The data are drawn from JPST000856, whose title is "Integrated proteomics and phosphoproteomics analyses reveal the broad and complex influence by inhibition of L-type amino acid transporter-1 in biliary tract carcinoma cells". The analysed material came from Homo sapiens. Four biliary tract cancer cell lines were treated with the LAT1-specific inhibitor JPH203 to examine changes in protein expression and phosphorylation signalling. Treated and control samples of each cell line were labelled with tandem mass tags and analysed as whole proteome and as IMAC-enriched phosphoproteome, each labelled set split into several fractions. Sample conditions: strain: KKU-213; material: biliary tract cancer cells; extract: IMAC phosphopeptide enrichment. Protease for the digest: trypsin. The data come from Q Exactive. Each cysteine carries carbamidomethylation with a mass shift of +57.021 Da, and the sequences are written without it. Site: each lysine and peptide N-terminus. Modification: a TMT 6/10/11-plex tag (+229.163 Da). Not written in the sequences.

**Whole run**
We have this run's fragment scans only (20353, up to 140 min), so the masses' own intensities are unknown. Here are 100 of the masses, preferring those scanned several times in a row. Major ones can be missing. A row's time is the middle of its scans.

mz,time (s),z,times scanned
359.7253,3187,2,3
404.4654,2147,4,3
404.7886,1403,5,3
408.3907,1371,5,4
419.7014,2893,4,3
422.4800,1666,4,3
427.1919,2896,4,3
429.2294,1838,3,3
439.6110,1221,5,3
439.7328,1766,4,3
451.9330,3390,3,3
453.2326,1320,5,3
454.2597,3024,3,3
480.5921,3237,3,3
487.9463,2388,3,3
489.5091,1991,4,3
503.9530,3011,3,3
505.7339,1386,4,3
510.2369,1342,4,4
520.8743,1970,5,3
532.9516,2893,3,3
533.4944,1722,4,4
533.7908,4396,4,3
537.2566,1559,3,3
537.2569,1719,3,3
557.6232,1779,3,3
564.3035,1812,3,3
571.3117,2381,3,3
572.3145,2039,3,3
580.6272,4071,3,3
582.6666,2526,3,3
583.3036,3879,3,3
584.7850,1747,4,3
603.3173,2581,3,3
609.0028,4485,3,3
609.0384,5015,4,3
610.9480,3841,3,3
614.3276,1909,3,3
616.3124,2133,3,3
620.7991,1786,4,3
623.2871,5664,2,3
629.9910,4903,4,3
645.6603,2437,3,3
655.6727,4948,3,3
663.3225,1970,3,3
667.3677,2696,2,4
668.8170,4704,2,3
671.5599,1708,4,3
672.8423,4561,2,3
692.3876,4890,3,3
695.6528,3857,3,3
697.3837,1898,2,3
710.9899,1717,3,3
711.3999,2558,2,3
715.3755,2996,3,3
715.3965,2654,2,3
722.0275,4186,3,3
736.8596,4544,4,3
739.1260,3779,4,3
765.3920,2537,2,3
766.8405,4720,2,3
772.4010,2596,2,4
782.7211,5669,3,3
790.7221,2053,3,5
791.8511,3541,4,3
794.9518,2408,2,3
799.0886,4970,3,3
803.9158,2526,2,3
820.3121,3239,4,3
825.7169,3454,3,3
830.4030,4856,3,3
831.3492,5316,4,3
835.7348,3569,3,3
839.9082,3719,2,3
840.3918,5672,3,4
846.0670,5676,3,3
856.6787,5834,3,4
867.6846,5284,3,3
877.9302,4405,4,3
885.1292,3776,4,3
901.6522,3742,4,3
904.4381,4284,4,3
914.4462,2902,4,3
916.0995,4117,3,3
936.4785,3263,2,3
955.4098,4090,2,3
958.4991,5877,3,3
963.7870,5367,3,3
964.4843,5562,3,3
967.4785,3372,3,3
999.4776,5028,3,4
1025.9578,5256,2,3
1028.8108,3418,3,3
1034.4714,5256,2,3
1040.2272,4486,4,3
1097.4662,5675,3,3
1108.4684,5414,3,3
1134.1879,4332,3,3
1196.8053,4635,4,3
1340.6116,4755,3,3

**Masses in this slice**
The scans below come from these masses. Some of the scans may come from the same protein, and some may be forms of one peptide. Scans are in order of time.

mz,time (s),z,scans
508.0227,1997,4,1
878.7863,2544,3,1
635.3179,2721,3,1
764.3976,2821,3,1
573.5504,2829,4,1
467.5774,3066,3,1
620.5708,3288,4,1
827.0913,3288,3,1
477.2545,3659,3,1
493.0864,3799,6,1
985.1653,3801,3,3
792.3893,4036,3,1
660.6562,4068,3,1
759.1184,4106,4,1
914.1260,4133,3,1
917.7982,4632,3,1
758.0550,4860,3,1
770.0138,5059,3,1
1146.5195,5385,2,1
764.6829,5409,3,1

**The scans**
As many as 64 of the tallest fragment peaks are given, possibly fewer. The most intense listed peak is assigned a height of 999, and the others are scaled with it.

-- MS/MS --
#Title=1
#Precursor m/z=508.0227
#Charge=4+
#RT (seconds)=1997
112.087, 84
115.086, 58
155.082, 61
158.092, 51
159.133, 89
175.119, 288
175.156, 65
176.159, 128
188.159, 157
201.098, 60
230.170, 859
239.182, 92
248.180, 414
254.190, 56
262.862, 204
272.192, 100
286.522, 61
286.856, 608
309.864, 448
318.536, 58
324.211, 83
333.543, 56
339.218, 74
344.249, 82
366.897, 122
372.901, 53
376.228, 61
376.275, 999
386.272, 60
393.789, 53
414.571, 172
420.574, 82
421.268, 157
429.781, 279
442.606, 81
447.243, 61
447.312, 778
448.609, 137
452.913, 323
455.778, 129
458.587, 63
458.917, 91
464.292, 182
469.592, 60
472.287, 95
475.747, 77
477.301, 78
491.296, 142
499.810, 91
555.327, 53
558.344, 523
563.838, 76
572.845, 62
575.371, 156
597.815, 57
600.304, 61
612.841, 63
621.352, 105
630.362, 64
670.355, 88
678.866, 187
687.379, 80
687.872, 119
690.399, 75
Fragment ions:
376.28 → y1 +K
447.31 → y2 +A
575.37 → y3 +Q
690.40 → y4 +D
386.27 → b1 +R
429.78 → b3^2 +KD
286.86 → b3^3
558.34 → y3-17
421.27 → b3-17^2
464.29 → b4-98^2
499.81 → b5-98^2
563.84 → b6-98^2
621.35 → b7-98^2
678.87 → b8-98^2
112.09 → immonium R-17
230.17 → tag ion
Leading candidate: RKDS[Phospho]AQDDQAK
Posterior probability: 0.99
Other possibilities: none found
From: Protein flightless-1 homolog (FLII, Q13045)

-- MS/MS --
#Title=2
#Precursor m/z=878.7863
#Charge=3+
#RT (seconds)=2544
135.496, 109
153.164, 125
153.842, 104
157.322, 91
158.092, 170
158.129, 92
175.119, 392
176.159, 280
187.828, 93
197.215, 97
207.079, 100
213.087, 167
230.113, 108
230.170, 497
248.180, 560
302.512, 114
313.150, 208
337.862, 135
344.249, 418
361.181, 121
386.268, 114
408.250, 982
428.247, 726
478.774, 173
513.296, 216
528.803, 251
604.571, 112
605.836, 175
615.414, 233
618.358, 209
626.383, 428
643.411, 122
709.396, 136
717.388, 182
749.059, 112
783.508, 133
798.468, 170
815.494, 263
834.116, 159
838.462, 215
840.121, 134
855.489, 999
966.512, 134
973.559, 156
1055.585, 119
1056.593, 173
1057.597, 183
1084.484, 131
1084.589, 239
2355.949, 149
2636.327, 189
Fragment ions:
175.12 → y1 +R
361.18 → y3 +GE
815.49 → y5 +PK
408.25 → y5^2
386.27 → b1 +R
643.41 → b4 +GSL
855.49 → b6 +PD
428.25 → b6^2
478.77 → b7^2 +T
1084.59 → b8 +Q
158.09 → y1-17
798.47 → y5-17
513.30 → b3-17
626.38 → b4-17
838.46 → b6-17
615.41 → a4
1056.59 → a8
213.09 → int PD
230.11 → int TQ
313.15 → int QPS
230.17 → tag ion
1057.60 → a8 isotope
Leading candidate: RGSLPDTQPSQGPST[Phospho]PKGER isolated at M+1
Posterior probability: 0.65
Other possibilities: RGSLPDTQPS[Phospho]QGPSTPKGER isolated at M+1 (0.15); RGSLPDTQPSQGPS[Phospho]TPKGER isolated at M+1 (0.10)
Localization is not certain.
From: Kinesin-like protein KIF18B (KIF18B, Q86Y91)

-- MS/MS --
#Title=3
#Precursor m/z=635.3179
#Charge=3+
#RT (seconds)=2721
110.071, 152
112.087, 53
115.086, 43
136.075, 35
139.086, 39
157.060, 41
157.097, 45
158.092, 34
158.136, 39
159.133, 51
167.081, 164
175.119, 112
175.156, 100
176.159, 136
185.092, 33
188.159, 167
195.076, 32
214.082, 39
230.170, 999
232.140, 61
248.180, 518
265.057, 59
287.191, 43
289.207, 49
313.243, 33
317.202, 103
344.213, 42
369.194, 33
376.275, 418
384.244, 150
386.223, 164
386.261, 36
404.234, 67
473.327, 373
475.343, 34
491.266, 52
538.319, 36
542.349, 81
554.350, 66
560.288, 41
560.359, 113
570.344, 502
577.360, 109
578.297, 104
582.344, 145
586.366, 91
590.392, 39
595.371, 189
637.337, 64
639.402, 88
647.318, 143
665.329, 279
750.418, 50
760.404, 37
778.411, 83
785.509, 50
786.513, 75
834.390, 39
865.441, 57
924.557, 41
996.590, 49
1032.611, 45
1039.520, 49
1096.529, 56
Fragment ions:
376.28 → y1 +K
473.33 → y2 +P
369.19 → y4^2 +PS[Phospho]
317.20 → b1 +S
404.23 → b2 +S
491.27 → b3 +S
578.30 → b4 +S
665.33 → b5 +S
778.41 → b6 +L
865.44 → b7 +S
1096.53 → b10 +SSG
542.35 → y3-98
639.40 → y4-98
386.22 → b2-18
560.29 → b4-18
647.32 → b5-18
760.40 → b6-18
289.21 → a1
637.34 → a5
750.42 → a6
230.17 → tag ion
Leading candidate: SSSSSLSSSGAPS[Phospho]PK
Posterior probability: 0.90
Other possibilities: none found
From: Bromodomain and WD repeat-containing protein 3 (BRWD3, Q6RI45)

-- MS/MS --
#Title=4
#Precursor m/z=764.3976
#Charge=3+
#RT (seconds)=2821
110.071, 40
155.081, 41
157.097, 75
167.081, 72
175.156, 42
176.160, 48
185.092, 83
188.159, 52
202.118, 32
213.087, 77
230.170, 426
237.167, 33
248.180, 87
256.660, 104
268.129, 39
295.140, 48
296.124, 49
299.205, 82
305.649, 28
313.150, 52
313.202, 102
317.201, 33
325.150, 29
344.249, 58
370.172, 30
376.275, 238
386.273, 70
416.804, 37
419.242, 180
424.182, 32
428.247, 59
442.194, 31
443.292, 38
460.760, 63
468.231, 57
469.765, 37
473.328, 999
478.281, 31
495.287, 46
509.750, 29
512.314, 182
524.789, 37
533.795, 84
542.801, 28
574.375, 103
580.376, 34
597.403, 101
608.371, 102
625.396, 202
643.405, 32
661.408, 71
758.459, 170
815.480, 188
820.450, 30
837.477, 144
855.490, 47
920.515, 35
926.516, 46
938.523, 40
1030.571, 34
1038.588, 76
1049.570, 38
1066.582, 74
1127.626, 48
Fragment ions:
376.28 → y1 +K
473.33 → y2 +P
237.17 → y2^2
574.38 → y3 +T
661.41 → y4 +S
758.46 → y5 +P
815.48 → y6 +G
1030.57 → y8 +SQ
1127.63 → y9 +P
386.27 → b1 +R
443.29 → b2 +G
305.65 → b3^2 +S[Phospho]
468.23 → b6^2 +LPD
926.52 → y7-17
512.31 → b3-98
256.66 → b3-98^2
625.40 → b4-98
313.20 → b4-98^2
837.48 → b6-98
419.24 → b6-98^2
938.52 → b7-98
469.77 → b7-98^2
509.75 → b7-18^2
1066.58 → b8-98
533.80 → b8-98^2
155.08 → int GP
157.10 → int PS-28
167.08 → int PS-18
185.09 → int PS
213.09 → int PD
295.14 → int QPS-18
313.15 → int QPS
370.17 → int PSQG
442.19 → int PDTQ
230.17 → tag ion
Leading candidate: RGS[Phospho]LPDTQPSQGPSTPK
Posterior probability: 0.99
Other possibilities: none found
From: Kinesin-like protein KIF18B (KIF18B, Q86Y91)

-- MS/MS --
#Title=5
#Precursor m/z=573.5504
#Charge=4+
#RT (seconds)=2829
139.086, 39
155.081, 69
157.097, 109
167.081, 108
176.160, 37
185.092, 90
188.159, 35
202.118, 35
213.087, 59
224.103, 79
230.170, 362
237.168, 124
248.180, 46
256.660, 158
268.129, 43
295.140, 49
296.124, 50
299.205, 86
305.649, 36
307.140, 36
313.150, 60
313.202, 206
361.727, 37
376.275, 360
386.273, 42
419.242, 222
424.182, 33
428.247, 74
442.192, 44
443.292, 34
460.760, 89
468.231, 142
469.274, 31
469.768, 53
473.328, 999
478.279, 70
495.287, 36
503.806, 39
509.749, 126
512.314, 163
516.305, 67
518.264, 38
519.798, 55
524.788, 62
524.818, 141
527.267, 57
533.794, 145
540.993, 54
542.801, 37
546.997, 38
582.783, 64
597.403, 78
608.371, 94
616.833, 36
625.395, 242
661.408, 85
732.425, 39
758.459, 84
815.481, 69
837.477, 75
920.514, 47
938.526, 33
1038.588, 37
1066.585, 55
Same neutral mass as scan 4, at another charge and at about the same time. Shared peaks include that scan's b3^2, b6^2, y1, y2, y2^2, y4, y5 and y6.
Fragment ions:
376.28 → y1 +K
473.33 → y2 +P
237.17 → y2^2
661.41 → y4 +ST
758.46 → y5 +P
815.48 → y6 +G
386.27 → b1 +R
443.29 → b2 +G
305.65 → b3^2 +S[Phospho]
468.23 → b6^2 +LPD
582.78 → b8^2 +TQ
512.31 → b3-98
256.66 → b3-98^2
625.40 → b4-98
313.20 → b4-98^2
361.73 → b5-98^2
837.48 → b6-98
419.24 → b6-98^2
938.53 → b7-98
469.77 → b7-98^2
509.75 → b7-18^2
1066.59 → b8-98
533.79 → b8-98^2
155.08 → int GP
157.10 → int PS-28
167.08 → int PS-18
185.09 → int PS
213.09 → int PD
295.14 → int QPS-18
313.15 → int QPS
442.19 → int PDTQ
230.17 → tag ion
Leading candidate: RGS[Phospho]LPDTQPSQGPSTPK
Posterior probability: 0.99
Other possibilities: none found
From: Kinesin-like protein KIF18B (KIF18B, Q86Y91)

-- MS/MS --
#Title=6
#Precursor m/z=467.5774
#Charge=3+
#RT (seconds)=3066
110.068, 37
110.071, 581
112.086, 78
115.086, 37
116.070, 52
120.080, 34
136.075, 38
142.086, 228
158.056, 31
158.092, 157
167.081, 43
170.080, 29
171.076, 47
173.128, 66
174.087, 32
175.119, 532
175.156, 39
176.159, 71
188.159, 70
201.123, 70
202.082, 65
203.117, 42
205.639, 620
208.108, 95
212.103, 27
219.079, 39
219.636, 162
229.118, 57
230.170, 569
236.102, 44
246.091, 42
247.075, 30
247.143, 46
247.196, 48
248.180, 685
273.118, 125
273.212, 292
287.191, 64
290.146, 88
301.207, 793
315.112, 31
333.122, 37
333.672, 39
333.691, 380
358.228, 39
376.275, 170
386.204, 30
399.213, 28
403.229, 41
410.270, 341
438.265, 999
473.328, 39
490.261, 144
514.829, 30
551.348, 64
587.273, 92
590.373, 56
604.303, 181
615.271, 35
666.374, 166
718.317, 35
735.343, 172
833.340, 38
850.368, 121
Fragment ions:
175.12 → y1 +R
290.15 → y2 +D
403.23 → y3 +L
490.26 → y4 +S
604.30 → y5 +N
735.34 → y6 +M
850.37 → y7 +D
301.21 → b1 +A
438.27 → b2 +H
219.64 → b2^2
551.35 → b3 +L
666.37 → b4 +D
333.69 → b4^2
399.21 → b5^2 +M
158.09 → y1-17
273.12 → y2-17
386.20 → y3-17
587.27 → y5-17
718.32 → y6-17
833.34 → y7-17
273.21 → a1
410.27 → a2
173.13 → int SL-28
174.09 → int NS-28
201.12 → int SL
202.08 → int NS
219.08 → int DM-28
229.12 → int LD
246.09 → int MN
247.08 → int DM
315.11 → int MNS-18
333.12 → int MNS
110.07 → immonium H
112.09 → immonium R-17
230.17 → tag ion
Leading candidate: AHLDMNSLDR
Posterior probability: 0.99
Other possibilities: none found
From: Mitochondrial import receptor subunit TOM70 (TOMM70, O94826)

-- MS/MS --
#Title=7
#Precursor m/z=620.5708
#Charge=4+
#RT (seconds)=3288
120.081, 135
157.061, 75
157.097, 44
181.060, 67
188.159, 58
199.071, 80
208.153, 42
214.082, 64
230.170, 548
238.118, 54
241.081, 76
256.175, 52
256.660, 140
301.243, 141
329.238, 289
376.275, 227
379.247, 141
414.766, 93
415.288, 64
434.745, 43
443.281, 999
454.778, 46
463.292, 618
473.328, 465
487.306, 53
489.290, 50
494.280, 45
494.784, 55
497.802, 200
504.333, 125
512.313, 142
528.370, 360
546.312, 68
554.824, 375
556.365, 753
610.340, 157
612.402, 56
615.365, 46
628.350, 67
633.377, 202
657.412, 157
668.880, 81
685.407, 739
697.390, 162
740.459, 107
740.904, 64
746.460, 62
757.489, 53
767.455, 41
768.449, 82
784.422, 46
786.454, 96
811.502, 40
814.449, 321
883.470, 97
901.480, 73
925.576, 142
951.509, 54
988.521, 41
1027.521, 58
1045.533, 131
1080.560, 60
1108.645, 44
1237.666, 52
Fragment ions:
376.28 → y1 +K
473.33 → y2 +P
757.49 → y5 +GAR
379.25 → y5^2
414.77 → y6^2 +A
925.58 → y7 +P
463.29 → y7^2
329.24 → b1 +V
443.28 → b2 +N
556.37 → b3 +L
685.41 → b4 +E
814.45 → b5 +E
901.48 → b6 +S
988.52 → b7 +S
1045.53 → b8 +G
612.40 → y3-17
740.46 → y5-17
811.50 → y6-17
454.78 → y7-17^2
497.80 → y8-98^2
1108.65 → y9-98
554.82 → y9-98^2
668.88 → y11-98^2
697.39 → y12-98^2
740.90 → y13-98^2
784.42 → y14-98^2
883.47 → b6-18
1027.52 → b8-18
301.24 → a1
415.29 → a2
528.37 → a3
657.41 → a4
786.45 → a5
157.10 → int GV
230.17 → tag ion
Leading candidate: VNLEESSGVENS[Phospho]PAGARPK
Posterior probability: 0.99
Other possibilities: none found
From: Sec1 family domain-containing protein 1 (SCFD1, Q8WVM8)

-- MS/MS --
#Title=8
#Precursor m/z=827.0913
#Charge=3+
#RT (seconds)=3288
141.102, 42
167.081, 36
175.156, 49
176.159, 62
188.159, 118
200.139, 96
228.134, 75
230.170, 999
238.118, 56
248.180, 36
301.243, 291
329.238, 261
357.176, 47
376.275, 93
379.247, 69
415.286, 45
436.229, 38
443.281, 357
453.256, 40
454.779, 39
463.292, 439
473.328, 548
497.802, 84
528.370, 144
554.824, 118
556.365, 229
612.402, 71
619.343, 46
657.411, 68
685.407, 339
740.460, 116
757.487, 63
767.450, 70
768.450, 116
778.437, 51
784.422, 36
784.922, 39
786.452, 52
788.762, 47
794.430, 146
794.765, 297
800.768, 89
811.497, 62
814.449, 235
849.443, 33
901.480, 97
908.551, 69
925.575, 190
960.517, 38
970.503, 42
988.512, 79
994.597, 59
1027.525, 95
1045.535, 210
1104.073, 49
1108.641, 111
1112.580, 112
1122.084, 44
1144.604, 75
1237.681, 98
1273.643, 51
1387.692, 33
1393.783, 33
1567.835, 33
The same neutral mass as scan 7, in a different charge state and at about the same time. Recurring here: that scan's b7, b8, y1, y2, y5, y5^2, y7 and y7^2.
Fragment ions:
376.28 → y1 +K
473.33 → y2 +P
757.49 → y5 +GAR
379.25 → y5^2
925.58 → y7 +PA
463.29 → y7^2
329.24 → b1 +V
443.28 → b2 +N
556.37 → b3 +L
685.41 → b4 +E
814.45 → b5 +E
901.48 → b6 +S
988.51 → b7 +S
1045.54 → b8 +G
1144.60 → b9 +V
1273.64 → b10 +E
1387.69 → b11 +N
612.40 → y3-17
740.46 → y5-17
811.50 → y6-17
908.55 → y7-17
454.78 → y7-17^2
994.60 → y8-98
497.80 → y8-98^2
1108.64 → y9-98
554.82 → y9-98^2
1237.68 → y10-98
619.34 → y10-98^2
1393.78 → y12-98
1567.84 → y14-98
784.42 → y14-98^2
970.50 → b7-18
1027.53 → b8-18
301.24 → a1
415.29 → a2
528.37 → a3
657.41 → a4
786.45 → a5
960.52 → a7
794.43 → precursor-98^3
200.14 → int NL-28
228.13 → int NL
357.18 → int NLE
453.26 → int PAGAR
230.17 → tag ion
784.92 → y14-98^2 isotope
794.77 → precursor-98^3 isotope
Leading candidate: VNLEESSGVENS[Phospho]PAGARPK
Posterior probability: 0.99
Other possibilities: none found
From: Sec1 family domain-containing protein 1 (SCFD1, Q8WVM8)

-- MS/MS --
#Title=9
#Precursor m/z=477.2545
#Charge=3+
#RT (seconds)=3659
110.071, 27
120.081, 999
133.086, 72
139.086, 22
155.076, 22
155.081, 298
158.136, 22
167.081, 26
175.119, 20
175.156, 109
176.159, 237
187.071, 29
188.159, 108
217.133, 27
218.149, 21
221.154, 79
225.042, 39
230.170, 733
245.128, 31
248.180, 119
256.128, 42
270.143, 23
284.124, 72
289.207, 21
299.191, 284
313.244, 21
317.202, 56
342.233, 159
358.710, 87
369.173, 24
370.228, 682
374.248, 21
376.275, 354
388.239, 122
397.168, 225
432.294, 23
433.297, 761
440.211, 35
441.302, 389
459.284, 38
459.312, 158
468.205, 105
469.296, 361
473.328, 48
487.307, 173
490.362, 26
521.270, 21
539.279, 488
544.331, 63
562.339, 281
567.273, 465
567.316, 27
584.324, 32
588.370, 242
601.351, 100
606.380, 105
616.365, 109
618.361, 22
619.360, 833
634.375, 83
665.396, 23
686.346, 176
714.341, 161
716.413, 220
Fragment ions:
376.28 → y1 +K
433.30 → y2 +G
562.34 → y3 +E
619.36 → y4 +G
716.41 → y5 +P
358.71 → y5^2
397.17 → b1 +S[Phospho]
468.21 → b2 +A
567.27 → b3 +V
714.34 → b4 +F
544.33 → y3-18
601.35 → y4-18
370.23 → b2-98
469.30 → b3-98
616.37 → b4-98
369.17 → a1
440.21 → a2
539.28 → a3
686.35 → a4
155.08 → int PG
187.07 → int GE
217.13 → int FP-28
245.13 → int FP
284.12 → int PGE
120.08 → immonium F
230.17 → tag ion
Leading candidate: S[Phospho]AVFPGEGK
Posterior probability: 0.99
Other possibilities: none found
From: Pleckstrin homology domain-containing family A member 6 (PLEKHA6, Q9Y2H5)

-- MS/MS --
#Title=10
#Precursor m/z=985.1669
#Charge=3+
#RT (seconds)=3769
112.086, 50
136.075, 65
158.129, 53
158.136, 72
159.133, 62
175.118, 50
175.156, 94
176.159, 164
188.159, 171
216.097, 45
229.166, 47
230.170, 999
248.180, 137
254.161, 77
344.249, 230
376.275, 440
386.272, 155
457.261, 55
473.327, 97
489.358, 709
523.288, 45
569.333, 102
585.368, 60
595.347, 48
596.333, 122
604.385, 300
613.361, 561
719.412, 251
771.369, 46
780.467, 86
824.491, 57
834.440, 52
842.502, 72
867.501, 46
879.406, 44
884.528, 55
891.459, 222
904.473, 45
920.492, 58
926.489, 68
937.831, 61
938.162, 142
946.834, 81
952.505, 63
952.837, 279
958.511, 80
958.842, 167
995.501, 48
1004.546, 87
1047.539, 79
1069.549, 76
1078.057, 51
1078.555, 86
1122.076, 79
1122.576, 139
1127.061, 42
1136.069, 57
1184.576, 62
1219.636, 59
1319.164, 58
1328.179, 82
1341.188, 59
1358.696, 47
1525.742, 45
Fragment ions:
376.28 → y1 +K
489.36 → y2 +L
604.39 → y3 +D
719.41 → y4 +D
834.44 → y5 +D
891.46 → y6 +G
1004.55 → y7 +L
386.27 → b1 +R
884.53 → b6
613.36 → b4-18
867.50 → b6-17
926.49 → b16-98^2
952.51 → precursor-98^3
112.09 → immonium R-17
136.08 → immonium Y
230.17 → tag ion
Leading candidate: RGTSPRPPEGGLGYS[Phospho]QLGDDDLK
Posterior probability: 0.50
Other possibilities: RGTS[Phospho]PRPPEGGLGYSQLGDDDLK (0.40)
Localization is not certain.
From: Cyclin-dependent kinase 11A (CDK11A, Q9UQ88) (or a close relative)

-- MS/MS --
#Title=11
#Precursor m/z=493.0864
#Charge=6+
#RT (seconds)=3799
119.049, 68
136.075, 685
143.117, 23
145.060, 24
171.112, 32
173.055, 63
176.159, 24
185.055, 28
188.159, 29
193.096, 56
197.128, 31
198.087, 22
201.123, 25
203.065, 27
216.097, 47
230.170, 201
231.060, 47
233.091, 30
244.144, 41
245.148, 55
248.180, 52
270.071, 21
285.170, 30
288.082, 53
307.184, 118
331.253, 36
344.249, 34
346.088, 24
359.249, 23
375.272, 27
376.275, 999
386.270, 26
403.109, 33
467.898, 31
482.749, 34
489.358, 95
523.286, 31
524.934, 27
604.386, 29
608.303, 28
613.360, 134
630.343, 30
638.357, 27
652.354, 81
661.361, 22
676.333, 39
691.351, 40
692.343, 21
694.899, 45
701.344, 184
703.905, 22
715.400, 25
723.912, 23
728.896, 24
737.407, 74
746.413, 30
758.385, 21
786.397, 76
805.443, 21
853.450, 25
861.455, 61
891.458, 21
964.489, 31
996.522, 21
Fragment ions:
376.28 → y1 +K
489.36 → y2 +L
604.39 → y3 +D
891.46 → y6 +GDD
386.27 → b1 +R
964.49 → b6
482.75 → b6^2
701.34 → b11^2
467.90 → b11^3
786.40 → b13^2 +LG
359.25 → y1-17
613.36 → b4-98
307.18 → b4-98^2
652.35 → b11-98^2
692.34 → b11-18^2
737.41 → b13-98^2
143.12 → int GL-28
145.06 → int GD-28
171.11 → int GL
173.06 → int GD
198.09 → int SQ-18
203.07 → int DD-28
216.10 → int SQ
231.06 → int DD
288.08 → int GDD
346.09 → int DDD
403.11 → int GDDD
136.08 → immonium Y
230.17 → tag ion
Leading candidate: RGTS[Phospho]PRPPEGGLGYSQLGDDDLK
Posterior probability: 0.80
Other possibilities: RGT[Phospho]SPRPPEGGLGYSQLGDDDLK (0.10)
Localization is not certain.
From: Cyclin-dependent kinase 11A (CDK11A, Q9UQ88) (or a close relative)

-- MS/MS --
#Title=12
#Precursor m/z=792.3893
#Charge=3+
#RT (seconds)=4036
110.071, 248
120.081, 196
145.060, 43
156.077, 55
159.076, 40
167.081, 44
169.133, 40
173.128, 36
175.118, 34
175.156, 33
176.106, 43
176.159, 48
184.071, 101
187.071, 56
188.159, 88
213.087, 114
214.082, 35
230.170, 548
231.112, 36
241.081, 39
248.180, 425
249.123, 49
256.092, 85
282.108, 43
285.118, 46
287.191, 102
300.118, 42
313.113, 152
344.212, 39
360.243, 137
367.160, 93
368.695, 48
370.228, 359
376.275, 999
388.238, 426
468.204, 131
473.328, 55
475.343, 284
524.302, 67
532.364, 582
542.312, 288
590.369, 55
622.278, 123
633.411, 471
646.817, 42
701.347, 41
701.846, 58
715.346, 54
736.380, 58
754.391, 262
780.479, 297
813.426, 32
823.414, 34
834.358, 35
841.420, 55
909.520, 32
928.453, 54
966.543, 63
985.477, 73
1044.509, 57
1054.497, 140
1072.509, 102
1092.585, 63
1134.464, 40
Fragment ions:
376.28 → y1 +K
475.34 → y2 +V
532.36 → y3 +G
633.41 → y4 +T
780.48 → y5 +F
909.52 → y6 +E
966.54 → y7 +G
287.19 → b1 +G
388.24 → b2 +T
542.31 → b4 +PG
754.39 → b6 +PD
841.42 → b7 +S
928.45 → b8 +S
985.48 → b9 +G
1072.51 → b10 +S
1092.59 → y9-98
715.35 → y12-18^2
370.23 → b2-18
524.30 → b4-18
736.38 → b6-18
823.41 → b7-18
1054.50 → b10-18
360.24 → a2
813.43 → a7
1044.51 → a10
145.06 → int SG
159.08 → int TG
187.07 → int GE
213.09 → int PD
231.11 → int FT-18
249.12 → int FT
282.11 → int PDS-18
300.12 → int PDS
367.16 → int PGPD
120.08 → immonium F
230.17 → tag ion
Leading candidate: GTPGPDSSGSLGS[Phospho]GEFTGVK
Posterior probability: 0.90
Other possibilities: GTPGPDSSGS[Phospho]LGSGEFTGVK (0.05)
Localization is not certain.
From: Epidermal growth factor receptor substrate 15-like 1 (EPS15L1, Q9UBC2)

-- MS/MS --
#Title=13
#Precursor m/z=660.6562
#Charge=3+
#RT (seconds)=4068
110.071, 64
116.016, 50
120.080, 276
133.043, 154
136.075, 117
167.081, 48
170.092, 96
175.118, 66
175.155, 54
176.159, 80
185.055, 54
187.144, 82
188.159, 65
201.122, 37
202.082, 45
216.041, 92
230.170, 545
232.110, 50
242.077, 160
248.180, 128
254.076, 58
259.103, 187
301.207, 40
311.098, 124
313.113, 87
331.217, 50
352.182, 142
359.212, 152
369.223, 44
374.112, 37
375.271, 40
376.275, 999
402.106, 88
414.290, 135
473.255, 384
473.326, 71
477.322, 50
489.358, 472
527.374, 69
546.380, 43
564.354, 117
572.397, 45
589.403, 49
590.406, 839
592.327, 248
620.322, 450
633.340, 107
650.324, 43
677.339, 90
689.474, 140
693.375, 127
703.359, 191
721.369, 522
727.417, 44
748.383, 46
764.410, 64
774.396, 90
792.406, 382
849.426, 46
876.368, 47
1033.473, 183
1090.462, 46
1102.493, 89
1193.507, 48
Fragment ions:
376.28 → y1 +K
489.36 → y2 +L
590.41 → y3 +T
689.47 → y4 +V
359.21 → b1 +E
473.26 → b2 +N
620.32 → b3 +F
721.37 → b4 +T
792.41 → b5 +A
849.43 → b6 +G
572.40 → y3-18
703.36 → b4-18
774.40 → b5-18
1033.47 → b8-98
1193.51 → b9-98
331.22 → a1
592.33 → a3
693.38 → a4
764.41 → a5
201.12 → int VT
120.08 → immonium F
133.04 → immonium C(cam)
230.17 → tag ion
Leading candidate: ENFTAGS[Phospho]DCVTLK
Posterior probability: 0.99
Other possibilities: none found
From: Protein FAM110C (FAM110C, Q1W6H9)

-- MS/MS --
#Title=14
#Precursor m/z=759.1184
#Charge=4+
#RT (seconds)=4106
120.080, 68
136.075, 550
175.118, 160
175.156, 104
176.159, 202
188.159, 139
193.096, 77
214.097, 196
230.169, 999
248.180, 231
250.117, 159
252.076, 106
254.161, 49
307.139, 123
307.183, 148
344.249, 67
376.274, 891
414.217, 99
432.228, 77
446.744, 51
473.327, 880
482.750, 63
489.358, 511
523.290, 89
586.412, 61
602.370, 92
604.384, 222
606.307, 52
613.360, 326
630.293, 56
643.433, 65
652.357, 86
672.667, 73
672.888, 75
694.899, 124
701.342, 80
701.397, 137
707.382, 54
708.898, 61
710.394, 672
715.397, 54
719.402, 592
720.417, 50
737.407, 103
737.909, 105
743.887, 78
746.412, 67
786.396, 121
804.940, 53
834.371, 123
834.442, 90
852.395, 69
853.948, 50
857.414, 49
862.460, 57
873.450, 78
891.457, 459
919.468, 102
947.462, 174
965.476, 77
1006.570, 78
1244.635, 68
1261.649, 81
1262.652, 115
Fragment ions:
376.27 → y1 +K
489.36 → y2 +L
604.38 → y3 +D
834.44 → y5 +DD
891.46 → y6 +G
482.75 → b6^2
701.34 → b11^2
786.40 → b13^2 +LG
701.40 → y4-18
873.45 → y6-18
613.36 → b4-98
307.18 → b4-98^2
947.46 → b6-17
652.36 → b11-98^2
708.90 → b12-98^2
737.41 → b13-98^2
254.16 → int PR
136.08 → immonium Y
230.17 → tag ion
737.91 → b13-98^2 isotope
Leading candidate: RGTS[Phospho]PRPPEGGLGYS[Phospho]QLGDDDLK
Posterior probability: 0.60
Other possibilities: RGTS[Phospho]PRPPEGGLGY[Phospho]SQLGDDDLK (0.35)
Localization is not certain.
From: Cyclin-dependent kinase 11A (CDK11A, Q9UQ88) (or a close relative)

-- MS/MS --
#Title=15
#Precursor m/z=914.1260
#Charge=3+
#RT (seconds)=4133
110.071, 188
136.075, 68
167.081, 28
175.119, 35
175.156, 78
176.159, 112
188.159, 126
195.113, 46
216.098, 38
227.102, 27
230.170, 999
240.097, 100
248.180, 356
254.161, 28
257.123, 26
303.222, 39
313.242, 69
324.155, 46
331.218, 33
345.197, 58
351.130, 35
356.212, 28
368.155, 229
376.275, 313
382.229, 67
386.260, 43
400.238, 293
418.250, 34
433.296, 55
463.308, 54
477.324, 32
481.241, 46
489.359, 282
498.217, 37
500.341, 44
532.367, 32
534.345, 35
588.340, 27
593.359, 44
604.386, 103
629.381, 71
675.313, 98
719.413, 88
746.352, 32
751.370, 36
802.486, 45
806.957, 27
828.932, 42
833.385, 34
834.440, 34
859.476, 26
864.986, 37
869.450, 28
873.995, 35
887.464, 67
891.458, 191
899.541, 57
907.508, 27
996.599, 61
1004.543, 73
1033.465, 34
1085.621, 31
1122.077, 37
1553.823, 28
Fragment ions:
376.28 → y1 +K
489.36 → y2 +L
604.39 → y3 +D
719.41 → y4 +D
834.44 → y5 +D
891.46 → y6 +G
1004.54 → y7 +L
1122.08 → y19^2
331.22 → b1 +T
498.22 → b2 +S[Phospho]
751.37 → b4 +PR
400.24 → b2-98
303.22 → a1
324.16 → int PPE
136.08 → immonium Y
230.17 → tag ion
Leading candidate: TS[Phospho]PRPPEGGLGYSQLGDDDLK
Posterior probability: 0.90
Other possibilities: TSPRPPEGGLGYS[Phospho]QLGDDDLK (0.05)
Localization is not certain.
From: Cyclin-dependent kinase 11A (CDK11A, Q9UQ88) (or a close relative)

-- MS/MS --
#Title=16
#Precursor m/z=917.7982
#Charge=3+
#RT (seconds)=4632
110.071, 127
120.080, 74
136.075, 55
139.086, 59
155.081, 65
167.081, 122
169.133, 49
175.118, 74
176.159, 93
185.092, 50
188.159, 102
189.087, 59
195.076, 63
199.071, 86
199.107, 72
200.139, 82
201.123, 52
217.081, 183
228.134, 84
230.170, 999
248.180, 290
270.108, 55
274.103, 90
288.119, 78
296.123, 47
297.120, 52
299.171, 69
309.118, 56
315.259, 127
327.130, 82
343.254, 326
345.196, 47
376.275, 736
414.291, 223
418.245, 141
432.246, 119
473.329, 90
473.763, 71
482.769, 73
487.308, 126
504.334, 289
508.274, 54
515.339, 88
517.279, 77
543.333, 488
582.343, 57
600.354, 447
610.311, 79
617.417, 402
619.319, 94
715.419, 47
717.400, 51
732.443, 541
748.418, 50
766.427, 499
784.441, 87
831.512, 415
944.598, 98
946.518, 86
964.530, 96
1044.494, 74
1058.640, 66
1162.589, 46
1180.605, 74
Fragment ions:
376.28 → y1 +K
504.33 → y2 +Q
617.42 → y3 +L
732.44 → y4 +D
831.51 → y5 +V
944.60 → y6 +L
1058.64 → y7 +N
343.25 → b1 +I
414.29 → b2 +A
543.33 → b3 +E
600.35 → b4 +G
487.31 → y2-17
715.42 → y4-17
582.34 → b4-18
766.43 → b6-98
964.53 → b8-98
1044.49 → b8-18
1180.61 → b10-98
315.26 → a1
515.34 → a3
155.08 → int GP
189.09 → int TS
199.07 → int SE-18
199.11 → int PT
200.14 → int NL-28
217.08 → int SE
228.13 → int NL
270.11 → int ASE-18
274.10 → int SEG
288.12 → int ASE
299.17 → int ANL
230.17 → tag ion
Leading candidate: IAEGPS[Phospho]PTSEGASEANLVDLQK
Posterior probability: 0.95
Other possibilities: none found
From: Dual specificity mitogen-activated protein kinase kinase 2 (MAP2K2, P36507)

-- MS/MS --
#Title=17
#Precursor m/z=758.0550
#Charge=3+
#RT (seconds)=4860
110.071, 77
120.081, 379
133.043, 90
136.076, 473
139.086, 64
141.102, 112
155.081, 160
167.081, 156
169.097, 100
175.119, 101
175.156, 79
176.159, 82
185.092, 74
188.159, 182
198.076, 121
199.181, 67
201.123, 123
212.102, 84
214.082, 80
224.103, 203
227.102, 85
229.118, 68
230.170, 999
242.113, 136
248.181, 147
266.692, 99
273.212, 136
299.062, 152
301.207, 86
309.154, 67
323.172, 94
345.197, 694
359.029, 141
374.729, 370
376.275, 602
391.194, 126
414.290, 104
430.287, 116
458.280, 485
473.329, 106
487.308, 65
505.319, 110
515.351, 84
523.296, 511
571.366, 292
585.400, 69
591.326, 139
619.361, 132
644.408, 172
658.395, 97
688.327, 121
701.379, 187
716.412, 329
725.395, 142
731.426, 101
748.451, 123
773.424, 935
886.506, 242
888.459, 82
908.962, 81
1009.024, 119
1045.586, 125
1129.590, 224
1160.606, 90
Fragment ions:
376.28 → y1 +K
266.69 → y2^2 +R
748.45 → y4 +SE
374.73 → y4^2
345.20 → b1 +D
458.28 → b2 +L
571.37 → b3 +L
658.40 → b4 +S
773.42 → b5 +D
886.51 → b6 +L
1129.59 → b8 +QD
515.35 → y2-17
731.43 → y4-17
1045.59 → y7-98
523.30 → y7-98^2
1160.61 → y8-98
701.38 → y10-98^2
430.29 → a2
725.40 → precursor-98^3
201.12 → int LS
229.12 → int DL
230.17 → tag ion
Leading candidate: DLLSDLQDIS[Phospho]DSERK
Posterior probability: 0.99
Other possibilities: none found
From: Cyclin-dependent kinase 11A (CDK11A, Q9UQ88) (or a close relative)

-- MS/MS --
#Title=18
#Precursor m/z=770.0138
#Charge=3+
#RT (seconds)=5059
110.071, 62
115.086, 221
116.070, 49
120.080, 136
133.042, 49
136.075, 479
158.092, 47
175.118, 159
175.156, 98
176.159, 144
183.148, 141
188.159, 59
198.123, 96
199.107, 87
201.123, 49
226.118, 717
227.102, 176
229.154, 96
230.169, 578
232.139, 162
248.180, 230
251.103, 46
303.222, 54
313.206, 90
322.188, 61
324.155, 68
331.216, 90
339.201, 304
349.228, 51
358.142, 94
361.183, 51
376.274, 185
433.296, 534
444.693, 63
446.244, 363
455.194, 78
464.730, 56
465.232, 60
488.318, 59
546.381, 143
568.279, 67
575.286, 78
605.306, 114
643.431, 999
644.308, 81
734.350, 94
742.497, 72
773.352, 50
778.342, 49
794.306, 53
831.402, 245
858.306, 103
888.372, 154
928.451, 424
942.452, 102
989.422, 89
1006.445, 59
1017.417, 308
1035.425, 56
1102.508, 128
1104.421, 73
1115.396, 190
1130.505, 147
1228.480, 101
Fragment ions:
175.12 → y1 +R
232.14 → y2 +G
361.18 → y3 +E
605.31 → y5 +MI
734.35 → y6 +E
831.40 → y7 +P
928.45 → y8 +P
464.73 → y8^2
331.22 → b1 +T
1104.42 → b7
158.09 → y1-17
778.34 → b5-98
858.31 → b5-18
1006.45 → b7-98
303.22 → a1
324.16 → int PPE
358.14 → int PEM
455.19 → int PPEM
568.28 → int PPEMI
133.04 → immonium C(cam)
136.08 → immonium Y
230.17 → tag ion
465.23 → y8^2 isotope
Leading candidate: TM[Oxidation]CGT[Phospho]LDYLPPEMIEGR
Posterior probability: 0.65
Other possibilities: T[Phospho]M[Oxidation]CGTLDYLPPEMIEGR (0.30)
Localization is not certain.
From: Aurora kinase B (AURKB, Q96GD4) (or a close relative)

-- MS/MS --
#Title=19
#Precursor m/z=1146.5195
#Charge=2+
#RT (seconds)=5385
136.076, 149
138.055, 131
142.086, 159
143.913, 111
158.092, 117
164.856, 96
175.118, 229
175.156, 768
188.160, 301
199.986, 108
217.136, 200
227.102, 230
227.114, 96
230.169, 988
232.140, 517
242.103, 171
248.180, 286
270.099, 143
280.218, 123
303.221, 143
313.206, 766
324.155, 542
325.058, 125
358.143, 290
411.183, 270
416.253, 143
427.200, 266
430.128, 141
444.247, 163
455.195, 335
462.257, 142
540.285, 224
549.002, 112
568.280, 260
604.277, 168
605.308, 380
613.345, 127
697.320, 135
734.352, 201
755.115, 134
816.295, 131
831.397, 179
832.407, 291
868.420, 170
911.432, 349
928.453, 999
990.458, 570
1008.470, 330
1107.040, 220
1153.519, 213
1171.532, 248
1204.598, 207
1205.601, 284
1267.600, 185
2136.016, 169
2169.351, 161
Fragment ions:
175.12 → y1 +R
232.14 → y2 +G
605.31 → y5 +MIE
734.35 → y6 +E
831.40 → y7 +P
928.45 → y8 +P
1204.60 → y10 +YL
411.18 → b1 +T[Phospho]
158.09 → y1-17
911.43 → y8-17
444.25 → b2-98
604.28 → b3-98
990.46 → b7-98
1153.52 → b8-98
324.16 → int PPE
358.14 → int PEM
455.20 → int PPEM
568.28 → int PPEMI
697.32 → int PPEMIE
136.08 → immonium Y
230.17 → tag ion
1205.60 → y10 isotope
Leading candidate: T[Phospho]MCGTLDYLPPEMIEGR
Posterior probability: 0.99
Other possibilities: none found
From: Aurora kinase B (AURKB, Q96GD4) (or a close relative)

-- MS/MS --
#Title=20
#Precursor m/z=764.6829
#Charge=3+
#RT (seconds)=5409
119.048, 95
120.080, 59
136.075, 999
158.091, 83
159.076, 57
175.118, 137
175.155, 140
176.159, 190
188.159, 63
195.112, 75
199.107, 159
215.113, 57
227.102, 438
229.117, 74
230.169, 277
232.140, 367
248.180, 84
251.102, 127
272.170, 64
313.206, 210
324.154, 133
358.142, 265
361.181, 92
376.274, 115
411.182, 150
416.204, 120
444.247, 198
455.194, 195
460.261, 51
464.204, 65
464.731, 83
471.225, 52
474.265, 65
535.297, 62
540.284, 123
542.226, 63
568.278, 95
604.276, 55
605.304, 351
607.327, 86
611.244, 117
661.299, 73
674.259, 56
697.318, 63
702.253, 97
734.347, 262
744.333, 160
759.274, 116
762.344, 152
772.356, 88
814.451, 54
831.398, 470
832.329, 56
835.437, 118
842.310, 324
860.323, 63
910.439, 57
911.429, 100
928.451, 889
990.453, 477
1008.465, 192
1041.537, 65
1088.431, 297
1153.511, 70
The same neutral mass as scan 19, at another charge and at about the same time. Recurring here: that scan's b1, y1, y2, y5, y6, y7 and y8.
Fragment ions:
175.12 → y1 +R
232.14 → y2 +G
361.18 → y3 +E
474.27 → y4 +I
605.30 → y5 +M
734.35 → y6 +E
831.40 → y7 +P
416.20 → y7^2
928.45 → y8 +P
464.73 → y8^2
1041.54 → y9 +L
411.18 → b1 +T[Phospho]
542.23 → b2 +M
702.25 → b3 +C
759.27 → b4 +G
860.32 → b5 +T
1088.43 → b7 +LD
158.09 → y1-17
215.11 → y2-17
910.44 → y8-18
911.43 → y8-17
444.25 → b2-98
604.28 → b3-98
661.30 → b4-98
762.34 → b5-98
842.31 → b5-18
990.45 → b7-98
1153.51 → b8-98
674.26 → a3
832.33 → a5
159.08 → int GT
195.11 → int PP
199.11 → int PE-28
227.10 → int PE
229.12 → int LD
324.15 → int PPE
358.14 → int PEM
455.19 → int PPEM
471.23 → int PEMI
568.28 → int PPEMI
697.32 → int PPEMIE
136.08 → immonium Y
230.17 → tag ion
Leading candidate: T[Phospho]MCGTLDYLPPEMIEGR
Posterior probability: 0.99
Other possibilities: none found
From: Aurora kinase B (AURKB, Q96GD4) (or a close relative)

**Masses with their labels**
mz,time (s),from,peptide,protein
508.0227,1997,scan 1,RKDS[Phospho]AQDDQAK,FLII
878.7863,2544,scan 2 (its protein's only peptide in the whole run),RGSLPDTQPSQGPST[Phospho]PKGER isolated at M+1 (site uncertain),KIF18B (rests on one peptide)
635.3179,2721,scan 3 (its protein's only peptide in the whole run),SSSSSLSSSGAPS[Phospho]PK,BRWD3 (rests on one peptide)
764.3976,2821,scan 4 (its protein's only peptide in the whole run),RGS[Phospho]LPDTQPSQGPSTPK,KIF18B (rests on one peptide)
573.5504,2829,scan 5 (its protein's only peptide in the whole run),RGS[Phospho]LPDTQPSQGPSTPK,KIF18B (rests on one peptide)
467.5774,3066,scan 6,AHLDMNSLDR,TOMM70
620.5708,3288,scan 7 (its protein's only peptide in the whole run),VNLEESSGVENS[Phospho]PAGARPK,SCFD1 (rests on one peptide)
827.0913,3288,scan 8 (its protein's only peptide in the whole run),VNLEESSGVENS[Phospho]PAGARPK,SCFD1 (rests on one peptide)
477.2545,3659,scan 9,S[Phospho]AVFPGEGK,PLEKHA6
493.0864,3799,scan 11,RGTS[Phospho]PRPPEGGLGYSQLGDDDLK (site uncertain),CDK11A (or a close relative)
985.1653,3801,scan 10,RGTSPRPPEGGLGYS[Phospho]QLGDDDLK (site uncertain),CDK11A (or a close relative)
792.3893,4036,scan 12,GTPGPDSSGSLGS[Phospho]GEFTGVK (site uncertain),EPS15L1
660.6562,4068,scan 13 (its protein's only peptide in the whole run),ENFTAGS[Phospho]DCVTLK,FAM110C (rests on one peptide)
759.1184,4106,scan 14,RGTS[Phospho]PRPPEGGLGYS[Phospho]QLGDDDLK (site uncertain),CDK11A (or a close relative)
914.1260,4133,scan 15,TS[Phospho]PRPPEGGLGYSQLGDDDLK (site uncertain),CDK11A (or a close relative)
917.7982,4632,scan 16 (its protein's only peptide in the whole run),IAEGPS[Phospho]PTSEGASEANLVDLQK,MAP2K2 (rests on one peptide)
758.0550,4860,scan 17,DLLSDLQDIS[Phospho]DSERK,CDK11A (or a close relative)
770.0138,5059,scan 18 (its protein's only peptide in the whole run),TM[Oxidation]CGT[Phospho]LDYLPPEMIEGR (site uncertain),AURKB (or a close relative) (rests on one peptide)
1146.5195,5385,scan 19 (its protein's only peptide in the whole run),T[Phospho]MCGTLDYLPPEMIEGR,AURKB (or a close relative) (rests on one peptide)
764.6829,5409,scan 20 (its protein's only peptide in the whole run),T[Phospho]MCGTLDYLPPEMIEGR,AURKB (or a close relative) (rests on one peptide)

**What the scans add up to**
- Scans 2, 4 and 5: 2 peptides of Kinesin-like protein KIF18B (KIF18B, Q86Y91). These scans cover residues 660-679 of its 852 residues.
- Scans 10, 11, 14, 15 and 17: 3 peptides of Cyclin-dependent kinase 11A (CDK11A, Q9UQ88). These scans cover residues 262-276 and 737-759 of its 783 residues. Each could also come from a close relative.